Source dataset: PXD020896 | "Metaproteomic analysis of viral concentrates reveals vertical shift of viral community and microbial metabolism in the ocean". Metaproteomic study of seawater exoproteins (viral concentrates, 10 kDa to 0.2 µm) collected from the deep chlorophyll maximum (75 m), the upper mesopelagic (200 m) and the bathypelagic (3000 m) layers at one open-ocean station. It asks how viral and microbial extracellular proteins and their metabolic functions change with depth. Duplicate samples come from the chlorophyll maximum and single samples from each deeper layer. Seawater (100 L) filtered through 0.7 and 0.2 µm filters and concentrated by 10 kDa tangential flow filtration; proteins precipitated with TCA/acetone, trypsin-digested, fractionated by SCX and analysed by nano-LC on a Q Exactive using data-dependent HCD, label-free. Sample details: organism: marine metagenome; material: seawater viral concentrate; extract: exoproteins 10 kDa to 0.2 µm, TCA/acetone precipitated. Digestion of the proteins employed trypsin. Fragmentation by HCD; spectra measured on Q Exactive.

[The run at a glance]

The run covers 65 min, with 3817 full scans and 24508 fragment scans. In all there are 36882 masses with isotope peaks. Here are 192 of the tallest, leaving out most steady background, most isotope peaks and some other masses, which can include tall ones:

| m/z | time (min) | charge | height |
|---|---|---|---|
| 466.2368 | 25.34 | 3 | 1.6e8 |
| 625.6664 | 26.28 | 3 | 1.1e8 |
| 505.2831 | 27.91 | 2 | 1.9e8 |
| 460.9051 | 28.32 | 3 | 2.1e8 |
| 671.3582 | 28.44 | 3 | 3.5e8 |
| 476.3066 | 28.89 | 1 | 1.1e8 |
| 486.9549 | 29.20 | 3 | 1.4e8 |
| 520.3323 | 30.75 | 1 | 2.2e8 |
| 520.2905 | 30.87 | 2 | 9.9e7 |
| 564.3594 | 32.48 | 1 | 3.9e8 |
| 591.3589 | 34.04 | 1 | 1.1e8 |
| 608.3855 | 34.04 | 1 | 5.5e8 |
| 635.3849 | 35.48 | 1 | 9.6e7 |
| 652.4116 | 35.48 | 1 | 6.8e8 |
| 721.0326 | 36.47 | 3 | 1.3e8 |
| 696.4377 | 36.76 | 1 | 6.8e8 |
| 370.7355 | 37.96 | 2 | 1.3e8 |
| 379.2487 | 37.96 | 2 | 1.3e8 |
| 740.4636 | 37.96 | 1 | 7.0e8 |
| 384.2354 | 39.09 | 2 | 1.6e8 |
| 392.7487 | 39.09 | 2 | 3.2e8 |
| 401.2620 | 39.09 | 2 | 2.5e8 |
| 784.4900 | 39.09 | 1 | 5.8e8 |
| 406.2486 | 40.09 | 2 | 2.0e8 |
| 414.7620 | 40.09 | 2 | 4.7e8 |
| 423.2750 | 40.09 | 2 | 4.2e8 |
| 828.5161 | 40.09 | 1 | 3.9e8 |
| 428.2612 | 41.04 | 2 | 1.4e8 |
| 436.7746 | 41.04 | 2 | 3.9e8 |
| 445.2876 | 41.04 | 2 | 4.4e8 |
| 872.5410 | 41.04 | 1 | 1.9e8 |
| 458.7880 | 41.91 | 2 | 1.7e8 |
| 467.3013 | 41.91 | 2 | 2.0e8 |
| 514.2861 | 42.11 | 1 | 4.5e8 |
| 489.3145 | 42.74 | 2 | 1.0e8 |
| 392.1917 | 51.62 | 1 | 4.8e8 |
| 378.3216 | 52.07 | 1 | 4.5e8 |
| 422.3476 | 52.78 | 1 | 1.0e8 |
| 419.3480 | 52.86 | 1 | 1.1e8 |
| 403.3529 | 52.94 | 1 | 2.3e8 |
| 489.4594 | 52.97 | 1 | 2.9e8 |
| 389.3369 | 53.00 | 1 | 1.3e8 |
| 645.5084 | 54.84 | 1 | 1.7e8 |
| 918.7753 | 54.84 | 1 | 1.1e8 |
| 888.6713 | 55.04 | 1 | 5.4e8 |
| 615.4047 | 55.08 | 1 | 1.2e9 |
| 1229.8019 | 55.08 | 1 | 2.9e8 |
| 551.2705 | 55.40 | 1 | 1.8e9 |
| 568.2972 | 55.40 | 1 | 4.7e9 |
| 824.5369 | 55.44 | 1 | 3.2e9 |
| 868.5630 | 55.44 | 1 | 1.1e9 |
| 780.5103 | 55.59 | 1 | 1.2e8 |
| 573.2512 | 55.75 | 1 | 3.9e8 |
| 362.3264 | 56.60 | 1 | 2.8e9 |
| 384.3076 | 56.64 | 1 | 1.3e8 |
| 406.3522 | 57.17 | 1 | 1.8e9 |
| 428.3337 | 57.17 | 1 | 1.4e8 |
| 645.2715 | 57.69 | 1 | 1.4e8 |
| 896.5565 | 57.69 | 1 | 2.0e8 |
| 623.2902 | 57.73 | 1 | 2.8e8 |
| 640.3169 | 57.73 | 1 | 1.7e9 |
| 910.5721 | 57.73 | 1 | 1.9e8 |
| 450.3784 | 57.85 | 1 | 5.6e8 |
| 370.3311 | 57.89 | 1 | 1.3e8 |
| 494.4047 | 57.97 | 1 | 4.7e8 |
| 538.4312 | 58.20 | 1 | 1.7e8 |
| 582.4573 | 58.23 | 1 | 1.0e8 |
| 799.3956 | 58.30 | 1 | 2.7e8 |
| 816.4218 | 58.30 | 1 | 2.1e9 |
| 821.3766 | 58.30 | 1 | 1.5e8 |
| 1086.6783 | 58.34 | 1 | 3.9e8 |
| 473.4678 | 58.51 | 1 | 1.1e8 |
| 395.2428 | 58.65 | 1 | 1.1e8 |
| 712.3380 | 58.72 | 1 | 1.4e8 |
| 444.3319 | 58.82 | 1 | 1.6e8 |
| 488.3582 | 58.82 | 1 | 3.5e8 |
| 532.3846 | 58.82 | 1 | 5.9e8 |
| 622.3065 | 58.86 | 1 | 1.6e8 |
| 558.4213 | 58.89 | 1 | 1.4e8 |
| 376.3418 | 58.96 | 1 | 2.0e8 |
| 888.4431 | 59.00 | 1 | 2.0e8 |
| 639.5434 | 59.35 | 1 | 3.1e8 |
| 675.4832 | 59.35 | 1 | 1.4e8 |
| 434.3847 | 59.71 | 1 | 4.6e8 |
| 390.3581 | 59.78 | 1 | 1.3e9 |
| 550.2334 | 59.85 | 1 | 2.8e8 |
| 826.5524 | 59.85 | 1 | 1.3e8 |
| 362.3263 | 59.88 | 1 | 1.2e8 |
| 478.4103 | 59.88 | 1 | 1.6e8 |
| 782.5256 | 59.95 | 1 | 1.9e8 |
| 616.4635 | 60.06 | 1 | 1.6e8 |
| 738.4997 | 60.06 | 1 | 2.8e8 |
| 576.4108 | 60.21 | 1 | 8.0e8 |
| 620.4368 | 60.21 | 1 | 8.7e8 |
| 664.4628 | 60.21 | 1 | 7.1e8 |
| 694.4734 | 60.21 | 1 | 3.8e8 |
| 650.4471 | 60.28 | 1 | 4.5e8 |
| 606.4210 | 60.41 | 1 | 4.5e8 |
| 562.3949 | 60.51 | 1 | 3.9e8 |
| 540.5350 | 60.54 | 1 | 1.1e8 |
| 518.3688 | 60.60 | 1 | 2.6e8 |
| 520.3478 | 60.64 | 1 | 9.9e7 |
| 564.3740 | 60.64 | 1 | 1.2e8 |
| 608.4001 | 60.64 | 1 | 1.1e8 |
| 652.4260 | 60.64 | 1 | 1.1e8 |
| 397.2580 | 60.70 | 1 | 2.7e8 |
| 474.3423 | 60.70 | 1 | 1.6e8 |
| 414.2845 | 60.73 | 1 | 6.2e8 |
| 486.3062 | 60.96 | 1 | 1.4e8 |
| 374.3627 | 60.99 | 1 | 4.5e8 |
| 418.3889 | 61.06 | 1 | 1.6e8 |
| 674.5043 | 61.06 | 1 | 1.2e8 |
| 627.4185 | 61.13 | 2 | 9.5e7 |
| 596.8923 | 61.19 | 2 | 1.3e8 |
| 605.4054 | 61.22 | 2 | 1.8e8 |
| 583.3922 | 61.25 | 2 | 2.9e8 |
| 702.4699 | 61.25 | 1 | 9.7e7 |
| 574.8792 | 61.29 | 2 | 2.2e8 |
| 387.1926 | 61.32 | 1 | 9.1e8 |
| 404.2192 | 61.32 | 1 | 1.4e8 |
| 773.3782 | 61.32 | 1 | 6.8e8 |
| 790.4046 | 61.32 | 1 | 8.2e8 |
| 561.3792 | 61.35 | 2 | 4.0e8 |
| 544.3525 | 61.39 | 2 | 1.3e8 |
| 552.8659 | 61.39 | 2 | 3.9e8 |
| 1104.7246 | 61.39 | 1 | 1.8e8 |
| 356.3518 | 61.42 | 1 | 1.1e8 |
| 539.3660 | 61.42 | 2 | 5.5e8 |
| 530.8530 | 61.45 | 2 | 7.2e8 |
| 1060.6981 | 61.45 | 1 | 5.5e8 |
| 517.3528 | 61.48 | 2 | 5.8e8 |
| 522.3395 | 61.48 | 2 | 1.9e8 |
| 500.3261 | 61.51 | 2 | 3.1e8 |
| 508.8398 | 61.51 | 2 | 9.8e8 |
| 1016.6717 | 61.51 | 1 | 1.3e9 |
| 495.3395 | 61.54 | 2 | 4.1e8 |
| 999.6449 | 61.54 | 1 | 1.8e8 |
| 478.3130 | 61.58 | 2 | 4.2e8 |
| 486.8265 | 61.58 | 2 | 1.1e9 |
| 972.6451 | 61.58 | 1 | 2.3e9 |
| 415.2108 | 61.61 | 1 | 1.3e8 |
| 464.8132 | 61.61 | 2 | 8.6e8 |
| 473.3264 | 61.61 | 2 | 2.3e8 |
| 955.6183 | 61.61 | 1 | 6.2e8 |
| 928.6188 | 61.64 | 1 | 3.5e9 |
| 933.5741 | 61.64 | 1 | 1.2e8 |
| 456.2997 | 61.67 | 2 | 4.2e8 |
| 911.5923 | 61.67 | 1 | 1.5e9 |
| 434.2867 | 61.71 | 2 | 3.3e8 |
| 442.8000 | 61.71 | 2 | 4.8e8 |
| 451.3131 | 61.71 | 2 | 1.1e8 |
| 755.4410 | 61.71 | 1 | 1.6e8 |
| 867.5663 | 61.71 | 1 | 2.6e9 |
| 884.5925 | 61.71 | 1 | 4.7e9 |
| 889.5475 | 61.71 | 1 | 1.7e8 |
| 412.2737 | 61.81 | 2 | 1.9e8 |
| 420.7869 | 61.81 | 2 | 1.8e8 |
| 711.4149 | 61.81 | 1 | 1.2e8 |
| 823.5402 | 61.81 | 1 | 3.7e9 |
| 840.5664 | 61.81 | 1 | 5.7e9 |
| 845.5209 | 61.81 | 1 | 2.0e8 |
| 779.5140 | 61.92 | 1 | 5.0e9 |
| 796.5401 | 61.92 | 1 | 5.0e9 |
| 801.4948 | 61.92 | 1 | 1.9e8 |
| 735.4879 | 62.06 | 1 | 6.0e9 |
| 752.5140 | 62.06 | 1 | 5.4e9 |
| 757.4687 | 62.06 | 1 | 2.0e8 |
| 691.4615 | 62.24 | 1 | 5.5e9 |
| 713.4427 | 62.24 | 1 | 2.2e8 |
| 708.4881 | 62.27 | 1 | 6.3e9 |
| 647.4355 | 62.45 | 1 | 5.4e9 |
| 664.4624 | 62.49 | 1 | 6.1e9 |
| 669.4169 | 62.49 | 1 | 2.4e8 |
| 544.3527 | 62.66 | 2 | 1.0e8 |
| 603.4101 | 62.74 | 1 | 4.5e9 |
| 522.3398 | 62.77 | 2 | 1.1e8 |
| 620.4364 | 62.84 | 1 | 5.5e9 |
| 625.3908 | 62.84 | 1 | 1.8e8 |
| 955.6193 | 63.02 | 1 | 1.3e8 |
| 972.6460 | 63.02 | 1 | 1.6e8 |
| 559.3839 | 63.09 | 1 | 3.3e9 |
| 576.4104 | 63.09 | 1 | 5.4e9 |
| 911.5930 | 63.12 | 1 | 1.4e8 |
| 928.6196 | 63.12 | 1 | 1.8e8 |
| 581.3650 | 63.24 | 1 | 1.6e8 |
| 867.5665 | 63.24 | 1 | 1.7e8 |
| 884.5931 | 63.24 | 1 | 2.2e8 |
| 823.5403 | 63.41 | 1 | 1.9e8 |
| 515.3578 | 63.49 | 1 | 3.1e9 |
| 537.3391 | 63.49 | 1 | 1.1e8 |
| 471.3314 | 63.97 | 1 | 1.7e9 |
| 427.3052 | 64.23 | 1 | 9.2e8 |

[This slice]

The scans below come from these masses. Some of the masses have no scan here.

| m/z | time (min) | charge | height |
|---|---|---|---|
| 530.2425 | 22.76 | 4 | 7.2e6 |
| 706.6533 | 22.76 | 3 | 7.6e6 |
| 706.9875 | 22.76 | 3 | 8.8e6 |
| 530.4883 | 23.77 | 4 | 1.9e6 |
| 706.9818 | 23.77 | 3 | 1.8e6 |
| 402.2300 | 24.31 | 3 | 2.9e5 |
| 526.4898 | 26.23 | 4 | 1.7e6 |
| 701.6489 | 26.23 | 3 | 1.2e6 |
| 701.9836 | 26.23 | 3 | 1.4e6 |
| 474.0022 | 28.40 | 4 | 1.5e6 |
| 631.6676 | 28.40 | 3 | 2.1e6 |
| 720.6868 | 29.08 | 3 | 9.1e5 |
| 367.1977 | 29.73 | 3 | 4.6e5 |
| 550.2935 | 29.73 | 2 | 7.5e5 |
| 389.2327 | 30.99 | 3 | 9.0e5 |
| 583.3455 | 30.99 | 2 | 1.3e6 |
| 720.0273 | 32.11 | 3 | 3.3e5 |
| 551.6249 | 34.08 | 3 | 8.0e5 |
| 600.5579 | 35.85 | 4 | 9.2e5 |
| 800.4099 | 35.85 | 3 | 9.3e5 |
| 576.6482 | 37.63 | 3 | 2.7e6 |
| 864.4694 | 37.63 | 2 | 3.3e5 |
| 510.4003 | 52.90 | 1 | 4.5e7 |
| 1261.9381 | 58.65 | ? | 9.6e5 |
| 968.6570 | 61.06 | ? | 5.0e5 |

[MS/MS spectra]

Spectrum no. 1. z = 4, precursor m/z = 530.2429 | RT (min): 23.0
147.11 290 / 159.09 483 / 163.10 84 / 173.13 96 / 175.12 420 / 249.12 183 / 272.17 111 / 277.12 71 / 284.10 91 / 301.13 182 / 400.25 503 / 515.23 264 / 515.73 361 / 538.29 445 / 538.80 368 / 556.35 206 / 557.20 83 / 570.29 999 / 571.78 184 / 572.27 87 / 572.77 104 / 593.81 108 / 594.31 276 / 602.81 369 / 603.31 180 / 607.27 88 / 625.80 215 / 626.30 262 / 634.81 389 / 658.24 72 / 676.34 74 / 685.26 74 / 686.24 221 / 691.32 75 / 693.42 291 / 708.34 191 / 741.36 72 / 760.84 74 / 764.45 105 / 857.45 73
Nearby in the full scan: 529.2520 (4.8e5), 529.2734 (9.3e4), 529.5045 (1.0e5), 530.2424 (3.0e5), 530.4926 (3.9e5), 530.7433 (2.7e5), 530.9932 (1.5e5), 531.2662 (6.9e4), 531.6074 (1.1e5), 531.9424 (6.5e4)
Match: WNSGEEFEGGNM(+15.99)AHRPGVK
Conf.: 0.99
Other candidates: none close
Ion assignments: 147.11 = y(1); 400.25 = y(4); 556.35 = y(5); 693.42 = y(6); 764.45 = y(7); 570.29 = y(11)++; 634.81 = y(12)++; 708.34 = y(13)++; 301.13 = b(2); 538.29 = y(11)-CH4SO++; 602.81 = y(12)-CH4SO++; 625.80 = y(12)-H2O++; 626.30 = y(12)-NH3++; 284.10 = b(2)-NH3; 557.20 = b(5)-NH3; 685.26 = b(6)-H2O; 686.24 = b(6)-NH3; 249.12 = internal EF-CO; 277.12 = internal EF; 159.09 = imm(W)

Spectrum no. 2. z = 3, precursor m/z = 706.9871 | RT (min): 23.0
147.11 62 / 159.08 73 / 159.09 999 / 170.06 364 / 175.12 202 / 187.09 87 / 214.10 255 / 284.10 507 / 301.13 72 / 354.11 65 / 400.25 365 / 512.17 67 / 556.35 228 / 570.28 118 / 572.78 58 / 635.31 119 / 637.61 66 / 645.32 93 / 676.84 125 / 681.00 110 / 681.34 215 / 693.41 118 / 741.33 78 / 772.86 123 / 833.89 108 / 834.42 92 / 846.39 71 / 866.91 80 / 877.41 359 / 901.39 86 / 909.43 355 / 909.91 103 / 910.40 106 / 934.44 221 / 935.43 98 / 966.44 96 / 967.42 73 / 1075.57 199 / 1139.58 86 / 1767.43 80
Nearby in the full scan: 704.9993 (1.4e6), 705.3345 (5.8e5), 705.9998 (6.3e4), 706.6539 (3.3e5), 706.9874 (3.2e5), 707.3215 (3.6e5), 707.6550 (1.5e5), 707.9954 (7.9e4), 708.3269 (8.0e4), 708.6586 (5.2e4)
Match: WNSGEEFEGGNM(+15.99)AHRPGVK with an M+1 precursor
Conf.: 0.90
Other candidates: none close
Ion assignments: 147.11 = y(1); 400.25 = y(4); 556.35 = y(5); 693.41 = y(6); 1139.58 = y(11); 570.28 = y(11)++; 772.86 = y(14)++; 909.43 = y(17)++; 966.44 = y(18)++; 301.13 = b(2); 1075.57 = y(11)-CH4SO; 877.41 = y(17)-CH4SO++; 284.10 = b(2)-NH3; 159.09 = imm(W)

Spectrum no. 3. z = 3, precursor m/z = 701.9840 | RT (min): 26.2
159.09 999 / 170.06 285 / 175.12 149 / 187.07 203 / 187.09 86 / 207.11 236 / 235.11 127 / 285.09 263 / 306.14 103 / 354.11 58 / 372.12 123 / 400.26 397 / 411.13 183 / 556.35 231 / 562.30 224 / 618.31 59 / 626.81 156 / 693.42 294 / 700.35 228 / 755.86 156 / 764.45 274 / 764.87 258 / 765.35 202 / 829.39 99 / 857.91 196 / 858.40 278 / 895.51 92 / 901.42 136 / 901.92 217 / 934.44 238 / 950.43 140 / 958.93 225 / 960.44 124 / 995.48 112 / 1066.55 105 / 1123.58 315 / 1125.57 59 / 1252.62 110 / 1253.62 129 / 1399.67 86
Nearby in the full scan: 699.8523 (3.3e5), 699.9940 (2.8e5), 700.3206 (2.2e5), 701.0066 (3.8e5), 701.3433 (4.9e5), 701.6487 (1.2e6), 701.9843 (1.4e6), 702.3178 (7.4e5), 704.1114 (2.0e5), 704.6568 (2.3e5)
Match: WN(+0.98)SGEEFEGGNMAHRPGVK with an M+1 precursor
Conf.: 0.90
Other candidates: none close
Ion assignments: 400.26 = y(4); 556.35 = y(5); 693.42 = y(6); 764.45 = y(7); 895.51 = y(8); 1066.55 = y(10); 1123.58 = y(11); 562.30 = y(11)++; 1252.62 = y(12); 626.81 = y(12)++; 1399.67 = y(13); 700.35 = y(13)++; 764.87 = y(14)++; 829.39 = y(15)++; 857.91 = y(16)++; 901.42 = y(17)++; 958.93 = y(18)++; 618.31 = y(12)-NH3++; 755.86 = y(14)-H2O++; 950.43 = y(18)-NH3++; 285.09 = b(2)-NH3; 372.12 = b(3)-NH3; 187.07 = internal GE; 159.09 = imm(W); 901.92 = y(17)++ isotope; 1253.62 = y(12) isotope

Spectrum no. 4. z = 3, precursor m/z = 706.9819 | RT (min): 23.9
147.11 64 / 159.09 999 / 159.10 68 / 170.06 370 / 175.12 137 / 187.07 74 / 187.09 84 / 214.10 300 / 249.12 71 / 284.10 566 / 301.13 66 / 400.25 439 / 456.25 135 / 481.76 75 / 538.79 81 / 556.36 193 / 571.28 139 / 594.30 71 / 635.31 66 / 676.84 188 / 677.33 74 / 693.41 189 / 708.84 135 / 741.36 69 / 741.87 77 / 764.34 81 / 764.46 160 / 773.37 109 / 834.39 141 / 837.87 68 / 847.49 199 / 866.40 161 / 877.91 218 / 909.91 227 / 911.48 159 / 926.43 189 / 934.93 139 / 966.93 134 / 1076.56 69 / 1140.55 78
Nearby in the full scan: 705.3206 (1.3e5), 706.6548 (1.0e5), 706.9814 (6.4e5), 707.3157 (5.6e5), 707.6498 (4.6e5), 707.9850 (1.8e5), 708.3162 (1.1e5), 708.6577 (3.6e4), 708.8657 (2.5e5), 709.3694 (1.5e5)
Relative to scan 1, the neutral mass is about 0.98 Da heavier. Shared peaks include scan 1's b(2), y(1), y(4), y(5), y(6) and y(7). Shifted by that mass, divided by the ion's charge: that scan's y(12)++ to 635.31, y(13)++ to 708.84.
Match: WNSGEEFEGGN(+0.98)M(+15.99)AHRPGVK
Conf.: 0.98
Other candidates: none close
Ion assignments: 147.11 = y(1); 400.25 = y(4); 556.36 = y(5); 693.41 = y(6); 764.46 = y(7); 911.48 = y(8); 456.25 = y(8)++; 1140.55 = y(11); 635.31 = y(12)++; 708.84 = y(13)++; 773.37 = y(14)++; 837.87 = y(15)++; 866.40 = y(16)++; 909.91 = y(17)++; 966.93 = y(18)++; 301.13 = b(2); 847.49 = y(8)-CH4SO; 1076.56 = y(11)-CH4SO; 676.84 = y(13)-CH4SO++; 741.36 = y(14)-CH4SO++; 764.34 = y(14)-H2O++; 834.39 = y(16)-CH4SO++; 877.91 = y(17)-CH4SO++; 934.93 = y(18)-CH4SO++; 284.10 = b(2)-NH3; 187.07 = internal GE; 159.09 = imm(W); 741.87 = y(14)-CH4SO++ isotope

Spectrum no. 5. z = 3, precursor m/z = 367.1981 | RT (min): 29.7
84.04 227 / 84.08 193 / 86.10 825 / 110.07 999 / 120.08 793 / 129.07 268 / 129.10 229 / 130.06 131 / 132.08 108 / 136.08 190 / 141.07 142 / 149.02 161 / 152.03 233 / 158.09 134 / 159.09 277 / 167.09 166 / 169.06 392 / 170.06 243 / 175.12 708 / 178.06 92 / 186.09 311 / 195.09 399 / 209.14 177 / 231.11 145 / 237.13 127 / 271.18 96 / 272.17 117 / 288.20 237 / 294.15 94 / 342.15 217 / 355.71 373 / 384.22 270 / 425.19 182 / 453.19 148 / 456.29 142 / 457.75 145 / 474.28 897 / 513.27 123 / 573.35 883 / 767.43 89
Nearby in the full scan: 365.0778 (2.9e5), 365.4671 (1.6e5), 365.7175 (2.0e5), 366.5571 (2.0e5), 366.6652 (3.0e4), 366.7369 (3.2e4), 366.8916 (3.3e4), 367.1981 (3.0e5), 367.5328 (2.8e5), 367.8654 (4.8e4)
Match: GQFGHVWLR
Conf.: 0.99
Other candidates: none close
Ion assignments: 175.12 = y(1); 288.20 = y(2); 474.28 = y(3); 573.35 = y(4); 355.71 = y(5)++; 767.43 = y(6); 384.22 = y(6)++; 457.75 = y(7)++; 186.09 = b(2); 271.18 = y(2)-NH3; 513.27 = y(8)-NH3++; 169.06 = b(2)-NH3; 158.09 = a(2); 167.09 = internal GH-CO; 195.09 = internal GH; 209.14 = internal HV-CO; 237.13 = internal HV; 294.15 = internal GHV; 342.15 = internal FGH; 84.04 = imm(Q-NH3); 86.10 = imm(L/I); 110.07 = imm(H); 120.08 = imm(F); 159.09 = imm(W)

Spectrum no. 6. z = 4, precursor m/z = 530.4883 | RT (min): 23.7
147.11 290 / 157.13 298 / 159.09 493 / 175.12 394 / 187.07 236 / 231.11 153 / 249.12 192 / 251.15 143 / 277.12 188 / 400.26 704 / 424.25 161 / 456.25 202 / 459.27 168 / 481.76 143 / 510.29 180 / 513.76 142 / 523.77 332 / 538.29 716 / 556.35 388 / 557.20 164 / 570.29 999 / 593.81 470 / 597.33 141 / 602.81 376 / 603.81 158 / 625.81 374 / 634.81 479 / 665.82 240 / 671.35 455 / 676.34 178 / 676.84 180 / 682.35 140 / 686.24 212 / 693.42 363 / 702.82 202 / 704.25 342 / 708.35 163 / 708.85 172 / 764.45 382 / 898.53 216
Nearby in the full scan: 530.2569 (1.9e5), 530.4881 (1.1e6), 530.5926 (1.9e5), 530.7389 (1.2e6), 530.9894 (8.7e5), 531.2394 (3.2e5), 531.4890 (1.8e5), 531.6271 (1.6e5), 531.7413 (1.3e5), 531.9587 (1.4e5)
The same neutral mass as scan 4, in a different charge state and at about the same time. A modification may sit on another residue here, which would move the fragments between the two sites. Shared peaks include that scan's y(1), y(4), y(5), y(6), y(7) and y(8)++.
Match: WN(+0.98)SGEEFEGGNM(+15.99)AHRPGVK
Conf.: 0.90
Other candidates: none close
Ion assignments: 147.11 = y(1); 400.26 = y(4); 556.35 = y(5); 693.42 = y(6); 764.45 = y(7); 456.25 = y(8)++; 570.29 = y(11)++; 634.81 = y(12)++; 708.35 = y(13)++; 704.25 = b(6); 424.25 = y(8)-CH4SO++; 538.29 = y(11)-CH4SO++; 602.81 = y(12)-CH4SO++; 625.81 = y(12)-H2O++; 676.34 = y(13)-CH4SO++; 557.20 = b(5)-H2O; 686.24 = b(6)-H2O; 187.07 = internal GE; 249.12 = internal EF-CO; 277.12 = internal EF; 159.09 = imm(W); 676.84 = y(13)-CH4SO++ isotope; 708.85 = y(13)++ isotope

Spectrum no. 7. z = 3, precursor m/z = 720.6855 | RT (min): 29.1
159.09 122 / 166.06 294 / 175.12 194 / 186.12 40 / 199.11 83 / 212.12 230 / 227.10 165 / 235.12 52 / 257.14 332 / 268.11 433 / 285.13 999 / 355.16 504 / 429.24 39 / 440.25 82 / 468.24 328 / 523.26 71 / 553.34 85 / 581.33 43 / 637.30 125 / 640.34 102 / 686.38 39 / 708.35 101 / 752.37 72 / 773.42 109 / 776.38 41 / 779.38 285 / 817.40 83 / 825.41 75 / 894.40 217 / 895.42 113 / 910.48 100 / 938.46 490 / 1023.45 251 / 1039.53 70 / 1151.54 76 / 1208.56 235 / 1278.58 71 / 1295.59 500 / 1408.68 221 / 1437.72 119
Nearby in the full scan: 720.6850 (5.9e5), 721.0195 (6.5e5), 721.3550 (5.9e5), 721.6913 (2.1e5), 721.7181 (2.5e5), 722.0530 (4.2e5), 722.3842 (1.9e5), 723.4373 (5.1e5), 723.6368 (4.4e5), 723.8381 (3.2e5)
Match: FHPEQLLSGKEDAANNYAR
Conf.: 0.50
Other candidates: FHPEQLISGKEDAANNYAR, probability 0.50
Ion assignments, taking the likeliest candidate: 175.12 = y(1); 523.26 = y(4); 637.30 = y(5); 708.35 = y(6); 779.38 = y(7); 894.40 = y(8); 1023.45 = y(9); 1151.54 = y(10); 1208.56 = y(11); 1295.59 = y(12); 1408.68 = y(13); 825.41 = y(15)++; 938.46 = y(17)++; 285.13 = b(2); 752.37 = b(6); 1278.58 = y(12)-NH3; 257.14 = a(2); 186.12 = internal GK; 199.11 = internal PE-CO; 227.10 = internal PE; 235.12 = internal HP; 355.16 = internal PEQ; 468.24 = internal PEQL; 581.33 = internal PEQLL

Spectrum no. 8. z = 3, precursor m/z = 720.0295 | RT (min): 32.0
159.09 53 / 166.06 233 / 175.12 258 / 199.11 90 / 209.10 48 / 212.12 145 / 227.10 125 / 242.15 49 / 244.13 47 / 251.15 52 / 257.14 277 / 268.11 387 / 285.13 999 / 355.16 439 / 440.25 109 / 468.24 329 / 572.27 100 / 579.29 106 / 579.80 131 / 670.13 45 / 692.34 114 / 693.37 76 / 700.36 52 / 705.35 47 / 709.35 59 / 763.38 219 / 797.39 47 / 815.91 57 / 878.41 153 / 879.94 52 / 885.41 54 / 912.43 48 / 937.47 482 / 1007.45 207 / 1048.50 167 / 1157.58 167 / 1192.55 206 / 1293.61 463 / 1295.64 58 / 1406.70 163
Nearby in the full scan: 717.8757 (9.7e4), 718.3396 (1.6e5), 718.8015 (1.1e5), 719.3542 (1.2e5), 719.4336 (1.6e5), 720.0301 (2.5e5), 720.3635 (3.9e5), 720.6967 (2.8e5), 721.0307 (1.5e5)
Match: FHPEQLITGKEDAANNFAR
Conf.: 0.99
Other candidates: none close
Ion assignments: 175.12 = y(1); 692.34 = y(6); 763.38 = y(7); 878.41 = y(8); 1007.45 = y(9); 1192.55 = y(11); 1293.61 = y(12); 1406.70 = y(13); 937.47 = y(17)++; 285.13 = b(2); 815.91 = y(15)-NH3++; 879.94 = y(16)-H2O++; 257.14 = a(2); 199.11 = internal PE-CO; 227.10 = internal PE; 242.15 = internal QL; 355.16 = internal PEQ; 468.24 = internal PEQL

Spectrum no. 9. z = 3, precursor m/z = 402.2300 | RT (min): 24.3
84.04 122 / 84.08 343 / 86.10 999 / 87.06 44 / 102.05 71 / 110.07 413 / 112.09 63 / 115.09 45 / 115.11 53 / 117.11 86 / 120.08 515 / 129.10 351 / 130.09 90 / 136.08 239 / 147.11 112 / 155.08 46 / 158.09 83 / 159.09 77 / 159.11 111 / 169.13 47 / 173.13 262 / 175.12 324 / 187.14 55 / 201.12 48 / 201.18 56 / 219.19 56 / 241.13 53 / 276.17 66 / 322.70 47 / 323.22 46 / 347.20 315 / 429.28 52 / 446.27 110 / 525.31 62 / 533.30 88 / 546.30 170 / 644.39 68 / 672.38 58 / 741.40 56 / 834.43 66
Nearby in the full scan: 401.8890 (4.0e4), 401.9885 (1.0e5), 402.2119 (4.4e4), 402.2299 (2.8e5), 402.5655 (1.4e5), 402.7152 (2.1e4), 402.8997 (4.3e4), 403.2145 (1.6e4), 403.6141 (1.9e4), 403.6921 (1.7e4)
Match: KLLSDNSVATR with an M+1 precursor
Conf.: 0.90
Other candidates: none close
Ion assignments: 175.12 = y(1); 276.17 = y(2); 347.20 = y(3); 446.27 = y(4); 533.30 = y(5); 158.09 = y(1)-NH3; 169.13 = b(3)-H2O++; 84.08 = imm(K-NH3); 86.10 = imm(L/I); 87.06 = imm(N); 112.09 = imm(R-NH3)

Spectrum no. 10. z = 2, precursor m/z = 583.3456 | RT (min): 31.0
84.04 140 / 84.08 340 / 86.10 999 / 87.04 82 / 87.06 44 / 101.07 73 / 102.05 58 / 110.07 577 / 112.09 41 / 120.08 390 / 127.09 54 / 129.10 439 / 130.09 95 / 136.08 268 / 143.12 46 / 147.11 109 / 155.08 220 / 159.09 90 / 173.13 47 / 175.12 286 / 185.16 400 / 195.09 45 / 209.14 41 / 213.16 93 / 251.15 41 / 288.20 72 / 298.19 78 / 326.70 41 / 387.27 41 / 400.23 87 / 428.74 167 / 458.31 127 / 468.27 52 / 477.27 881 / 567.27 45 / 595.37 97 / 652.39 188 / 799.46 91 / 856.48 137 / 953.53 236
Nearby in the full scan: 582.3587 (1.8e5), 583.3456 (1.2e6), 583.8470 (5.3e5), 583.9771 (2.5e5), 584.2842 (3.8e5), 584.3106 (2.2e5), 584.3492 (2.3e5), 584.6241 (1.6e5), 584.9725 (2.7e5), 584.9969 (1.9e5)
Match: VIPGFGHAVLR
Conf.: 0.99
Other candidates: none close
Ion assignments: 175.12 = y(1); 288.20 = y(2); 387.27 = y(3); 458.31 = y(4); 595.37 = y(5); 298.19 = y(5)++; 652.39 = y(6); 326.70 = y(6)++; 799.46 = y(7); 400.23 = y(7)++; 856.48 = y(8); 428.74 = y(8)++; 953.53 = y(9); 477.27 = y(9)++; 213.16 = b(2); 185.16 = a(2); 127.09 = internal PG-CO; 155.08 = internal PG; 195.09 = internal GH; 567.27 = internal PGFGHA; 86.10 = imm(L/I); 110.07 = imm(H); 112.09 = imm(R-NH3); 120.08 = imm(F)

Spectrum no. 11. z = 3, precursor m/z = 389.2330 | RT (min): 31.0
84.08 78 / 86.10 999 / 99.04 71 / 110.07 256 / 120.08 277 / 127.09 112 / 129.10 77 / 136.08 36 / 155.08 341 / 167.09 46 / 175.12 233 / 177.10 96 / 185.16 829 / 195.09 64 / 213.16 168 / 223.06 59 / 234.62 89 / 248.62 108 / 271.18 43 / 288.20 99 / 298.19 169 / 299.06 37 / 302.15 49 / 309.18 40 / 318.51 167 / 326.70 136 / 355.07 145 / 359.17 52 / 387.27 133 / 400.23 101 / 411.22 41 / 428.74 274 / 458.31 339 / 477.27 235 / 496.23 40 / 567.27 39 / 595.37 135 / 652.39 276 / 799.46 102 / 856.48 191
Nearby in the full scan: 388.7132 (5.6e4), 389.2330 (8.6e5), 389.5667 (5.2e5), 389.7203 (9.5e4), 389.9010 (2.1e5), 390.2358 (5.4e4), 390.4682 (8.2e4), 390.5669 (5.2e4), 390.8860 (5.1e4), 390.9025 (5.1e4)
Same neutral mass as scan 10, in a different charge state and at about the same time. Recurring here: scan 10's y(5)++, y(6), y(6)++, y(7), y(7)++, y(8), y(8)++ and y(9)++.
Match: VIPGFGHAVLR
Conf.: 0.99
Other candidates: none close
Ion assignments: 175.12 = y(1); 288.20 = y(2); 387.27 = y(3); 458.31 = y(4); 595.37 = y(5); 298.19 = y(5)++; 652.39 = y(6); 326.70 = y(6)++; 799.46 = y(7); 400.23 = y(7)++; 856.48 = y(8); 428.74 = y(8)++; 477.27 = y(9)++; 318.51 = y(9)+++; 213.16 = b(2); 271.18 = y(2)-NH3; 185.16 = a(2); 127.09 = internal PG-CO; 155.08 = internal PG; 167.09 = internal GH-CO; 195.09 = internal GH; 302.15 = internal PGF; 359.17 = internal PGFG; 496.23 = internal PGFGH; 567.27 = internal PGFGHA; 86.10 = imm(L/I); 110.07 = imm(H); 120.08 = imm(F)

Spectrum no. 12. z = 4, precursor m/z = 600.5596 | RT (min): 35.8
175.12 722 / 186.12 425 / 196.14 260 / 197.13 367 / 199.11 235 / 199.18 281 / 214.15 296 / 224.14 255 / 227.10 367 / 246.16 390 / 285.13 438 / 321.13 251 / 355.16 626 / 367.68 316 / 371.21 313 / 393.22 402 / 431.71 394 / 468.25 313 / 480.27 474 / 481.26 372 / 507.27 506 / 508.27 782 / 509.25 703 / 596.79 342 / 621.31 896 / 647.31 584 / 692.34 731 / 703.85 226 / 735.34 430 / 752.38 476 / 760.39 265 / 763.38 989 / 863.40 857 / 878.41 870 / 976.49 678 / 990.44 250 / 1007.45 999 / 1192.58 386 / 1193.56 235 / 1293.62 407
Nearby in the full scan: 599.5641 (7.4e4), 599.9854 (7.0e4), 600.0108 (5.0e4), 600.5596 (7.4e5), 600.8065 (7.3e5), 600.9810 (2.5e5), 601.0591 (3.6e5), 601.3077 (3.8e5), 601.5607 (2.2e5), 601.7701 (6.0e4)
Against scan 8, the neutral mass is about 241.14 Da heavier. The peaks in common include that scan's y(1), y(6), y(7), y(8), y(9) and y(12).
Match: QLFHPEQLITGKEDAANNFAR
Conf.: 0.99
Other candidates: none close
Ion assignments: 175.12 = y(1); 246.16 = y(2); 393.22 = y(3); 507.27 = y(4); 621.31 = y(5); 692.34 = y(6); 763.38 = y(7); 878.41 = y(8); 1007.45 = y(9); 596.79 = y(11)++; 1293.62 = y(12); 647.31 = y(12)++; 703.85 = y(13)++; 760.39 = y(14)++; 752.38 = b(6); 224.14 = b(2)-H2O; 371.21 = b(3)-H2O; 508.27 = b(4)-H2O; 509.25 = b(4)-NH3; 735.34 = b(6)-NH3; 367.68 = b(6)-H2O++; 863.40 = b(7)-NH3; 431.71 = b(7)-H2O++; 976.49 = b(8)-NH3; 214.15 = a(2); 186.12 = internal GK; 199.11 = internal PE-CO; 227.10 = internal PE; 285.13 = internal FH; 355.16 = internal PEQ; 468.25 = internal PEQL

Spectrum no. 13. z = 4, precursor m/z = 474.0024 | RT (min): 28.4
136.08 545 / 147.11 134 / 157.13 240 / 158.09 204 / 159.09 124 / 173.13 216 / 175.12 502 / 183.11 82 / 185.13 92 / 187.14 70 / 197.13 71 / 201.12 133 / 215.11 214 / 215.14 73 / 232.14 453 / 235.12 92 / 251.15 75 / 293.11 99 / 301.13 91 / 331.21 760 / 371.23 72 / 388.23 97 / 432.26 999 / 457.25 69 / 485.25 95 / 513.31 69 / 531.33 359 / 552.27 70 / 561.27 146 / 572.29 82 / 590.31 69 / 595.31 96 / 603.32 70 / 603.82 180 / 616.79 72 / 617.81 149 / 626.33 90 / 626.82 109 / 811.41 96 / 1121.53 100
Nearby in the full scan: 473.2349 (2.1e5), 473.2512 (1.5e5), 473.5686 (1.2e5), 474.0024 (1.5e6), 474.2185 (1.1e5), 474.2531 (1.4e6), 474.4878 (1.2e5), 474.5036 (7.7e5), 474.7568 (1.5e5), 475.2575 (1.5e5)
Match: ALYHSKYEELQVTVGR
Conf.: 0.99
Other candidates: none close
Ion assignments: 175.12 = y(1); 232.14 = y(2); 331.21 = y(3); 432.26 = y(4); 531.33 = y(5); 185.13 = b(2); 485.25 = b(4); 572.29 = b(5); 1121.53 = b(9); 561.27 = b(9)++; 617.81 = b(10)++; 158.09 = y(1)-NH3; 215.11 = y(2)-NH3; 513.31 = y(5)-H2O; 552.27 = b(9)-H2O++; 157.13 = a(2); 457.25 = a(4); 173.13 = internal VT-CO; 183.11 = internal VT-H2O; 201.12 = internal VT; 293.11 = internal YE; 301.13 = internal YH; 136.08 = imm(Y)

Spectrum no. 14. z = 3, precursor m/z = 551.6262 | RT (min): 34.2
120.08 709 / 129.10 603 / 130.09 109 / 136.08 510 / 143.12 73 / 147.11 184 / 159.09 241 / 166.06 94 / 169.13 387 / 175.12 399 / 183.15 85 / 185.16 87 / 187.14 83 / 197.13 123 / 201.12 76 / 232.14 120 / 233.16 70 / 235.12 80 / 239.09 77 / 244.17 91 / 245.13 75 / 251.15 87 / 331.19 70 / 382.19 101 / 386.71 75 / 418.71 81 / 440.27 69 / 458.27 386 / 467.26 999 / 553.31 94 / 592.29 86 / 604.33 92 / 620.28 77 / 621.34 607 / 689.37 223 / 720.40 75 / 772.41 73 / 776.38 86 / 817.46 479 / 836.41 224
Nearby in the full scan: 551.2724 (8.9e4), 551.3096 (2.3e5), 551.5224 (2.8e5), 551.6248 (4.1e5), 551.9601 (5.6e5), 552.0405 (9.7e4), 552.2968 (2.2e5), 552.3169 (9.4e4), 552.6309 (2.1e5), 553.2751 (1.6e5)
Match: FPHPPLM(+15.99)PVYPVSR
Conf.: 0.98
Other candidates: none close
Ion assignments: 175.12 = y(1); 458.27 = y(4); 621.34 = y(5); 720.40 = y(6); 817.46 = y(7); 245.13 = b(2); 382.19 = b(3); 689.37 = b(6); 836.41 = b(7); 418.71 = b(7)++; 772.41 = b(7)-CH4SO; 169.13 = internal PV-CO; 197.13 = internal PV; 235.12 = internal PH; 120.08 = imm(F); 136.08 = imm(Y)

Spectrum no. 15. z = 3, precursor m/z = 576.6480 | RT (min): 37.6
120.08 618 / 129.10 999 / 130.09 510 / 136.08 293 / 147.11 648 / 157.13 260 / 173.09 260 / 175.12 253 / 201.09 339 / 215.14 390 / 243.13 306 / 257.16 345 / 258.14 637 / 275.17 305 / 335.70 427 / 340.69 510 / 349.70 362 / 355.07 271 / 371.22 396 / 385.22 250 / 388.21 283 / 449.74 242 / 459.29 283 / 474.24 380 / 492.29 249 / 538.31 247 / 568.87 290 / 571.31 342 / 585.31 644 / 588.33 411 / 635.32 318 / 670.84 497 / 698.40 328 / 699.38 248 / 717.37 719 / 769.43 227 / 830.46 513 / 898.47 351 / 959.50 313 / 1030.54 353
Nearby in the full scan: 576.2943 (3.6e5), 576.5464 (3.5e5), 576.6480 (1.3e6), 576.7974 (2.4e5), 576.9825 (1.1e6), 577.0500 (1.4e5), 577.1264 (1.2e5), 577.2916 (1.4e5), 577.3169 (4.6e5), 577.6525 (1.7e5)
Match: DARNKLAELEEALQK
Conf.: 0.99
Other candidates: none close
Ion assignments: 147.11 = y(1); 275.17 = y(2); 459.29 = y(4); 588.33 = y(5); 717.37 = y(6); 830.46 = y(7); 959.50 = y(8); 1030.54 = y(9); 585.31 = b(5); 698.40 = b(6); 349.70 = b(6)++; 769.43 = b(7); 385.22 = b(7)++; 898.47 = b(8); 449.74 = b(8)++; 635.32 = b(11)++; 670.84 = b(12)++; 129.10 = y(1)-H2O; 130.09 = y(1)-NH3; 257.16 = y(2)-H2O; 258.14 = y(2)-NH3; 571.31 = y(5)-NH3; 340.69 = b(6)-H2O++; 173.09 = internal AE-CO; 201.09 = internal AE; 215.14 = internal EL-CO; 243.13 = internal EL

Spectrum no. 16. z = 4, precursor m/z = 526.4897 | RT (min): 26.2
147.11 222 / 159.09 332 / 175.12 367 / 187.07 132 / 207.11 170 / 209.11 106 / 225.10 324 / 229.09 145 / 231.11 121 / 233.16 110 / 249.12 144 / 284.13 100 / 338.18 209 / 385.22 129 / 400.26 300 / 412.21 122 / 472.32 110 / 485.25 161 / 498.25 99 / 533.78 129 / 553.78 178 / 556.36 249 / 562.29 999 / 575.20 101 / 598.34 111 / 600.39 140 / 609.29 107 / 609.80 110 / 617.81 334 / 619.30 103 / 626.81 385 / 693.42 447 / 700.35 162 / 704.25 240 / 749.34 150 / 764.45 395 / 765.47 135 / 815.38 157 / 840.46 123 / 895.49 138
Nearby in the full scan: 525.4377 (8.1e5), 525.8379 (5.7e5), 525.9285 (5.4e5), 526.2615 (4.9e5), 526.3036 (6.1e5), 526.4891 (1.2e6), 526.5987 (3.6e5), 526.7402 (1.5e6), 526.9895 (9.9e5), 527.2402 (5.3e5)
Relative to scan 4, the neutral mass is about 15.99 Da lighter. The peaks in common include scan 4's y(1), y(4), y(5), y(6) and y(7). Moved by the same mass: that scan's y(8) to 895.49.
Match: WN(+0.98)SGEEFEGGNMAHRPGVK
Conf.: 0.90
Other candidates: none close
Ion assignments: 147.11 = y(1); 400.26 = y(4); 556.36 = y(5); 693.42 = y(6); 764.45 = y(7); 895.49 = y(8); 533.78 = y(10)++; 562.29 = y(11)++; 626.81 = y(12)++; 700.35 = y(13)++; 704.25 = b(6); 553.78 = y(11)-NH3++; 617.81 = y(12)-H2O++; 187.07 = internal GE; 229.09 = internal GGN; 159.09 = imm(W)

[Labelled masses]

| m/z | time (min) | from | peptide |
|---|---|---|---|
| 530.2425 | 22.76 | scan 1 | WNSGEEFEGGNM(+15.99)AHRPGVK |
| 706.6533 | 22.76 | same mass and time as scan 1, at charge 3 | WNSGEEFEGGNM(+15.99)AHRPGVK |
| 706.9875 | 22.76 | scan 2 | WNSGEEFEGGNM(+15.99)AHRPGVK with an M+1 precursor |
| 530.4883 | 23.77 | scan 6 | WN(+0.98)SGEEFEGGNM(+15.99)AHRPGVK |
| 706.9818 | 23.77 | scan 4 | WNSGEEFEGGN(+0.98)M(+15.99)AHRPGVK |
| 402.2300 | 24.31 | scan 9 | KLLSDNSVATR with an M+1 precursor |
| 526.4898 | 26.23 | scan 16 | WN(+0.98)SGEEFEGGNMAHRPGVK |
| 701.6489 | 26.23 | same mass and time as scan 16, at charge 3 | WN(+0.98)SGEEFEGGNMAHRPGVK |
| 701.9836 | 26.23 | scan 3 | WN(+0.98)SGEEFEGGNMAHRPGVK with an M+1 precursor |
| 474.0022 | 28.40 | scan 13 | ALYHSKYEELQVTVGR |
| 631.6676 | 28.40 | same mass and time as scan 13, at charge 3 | ALYHSKYEELQVTVGR |
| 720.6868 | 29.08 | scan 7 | FHPEQLLSGKEDAANNYAR (I or L uncertain) |
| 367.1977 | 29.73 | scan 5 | GQFGHVWLR |
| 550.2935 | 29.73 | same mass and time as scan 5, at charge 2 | GQFGHVWLR |
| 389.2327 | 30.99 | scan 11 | VIPGFGHAVLR |
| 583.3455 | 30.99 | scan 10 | VIPGFGHAVLR |
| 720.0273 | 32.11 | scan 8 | FHPEQLITGKEDAANNFAR |
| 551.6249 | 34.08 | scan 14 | FPHPPLM(+15.99)PVYPVSR |
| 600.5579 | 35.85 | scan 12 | QLFHPEQLITGKEDAANNFAR |
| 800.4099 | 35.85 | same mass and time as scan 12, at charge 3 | QLFHPEQLITGKEDAANNFAR |
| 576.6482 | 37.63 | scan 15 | DARNKLAELEEALQK |
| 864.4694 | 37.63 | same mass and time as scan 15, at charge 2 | DARNKLAELEEALQK |
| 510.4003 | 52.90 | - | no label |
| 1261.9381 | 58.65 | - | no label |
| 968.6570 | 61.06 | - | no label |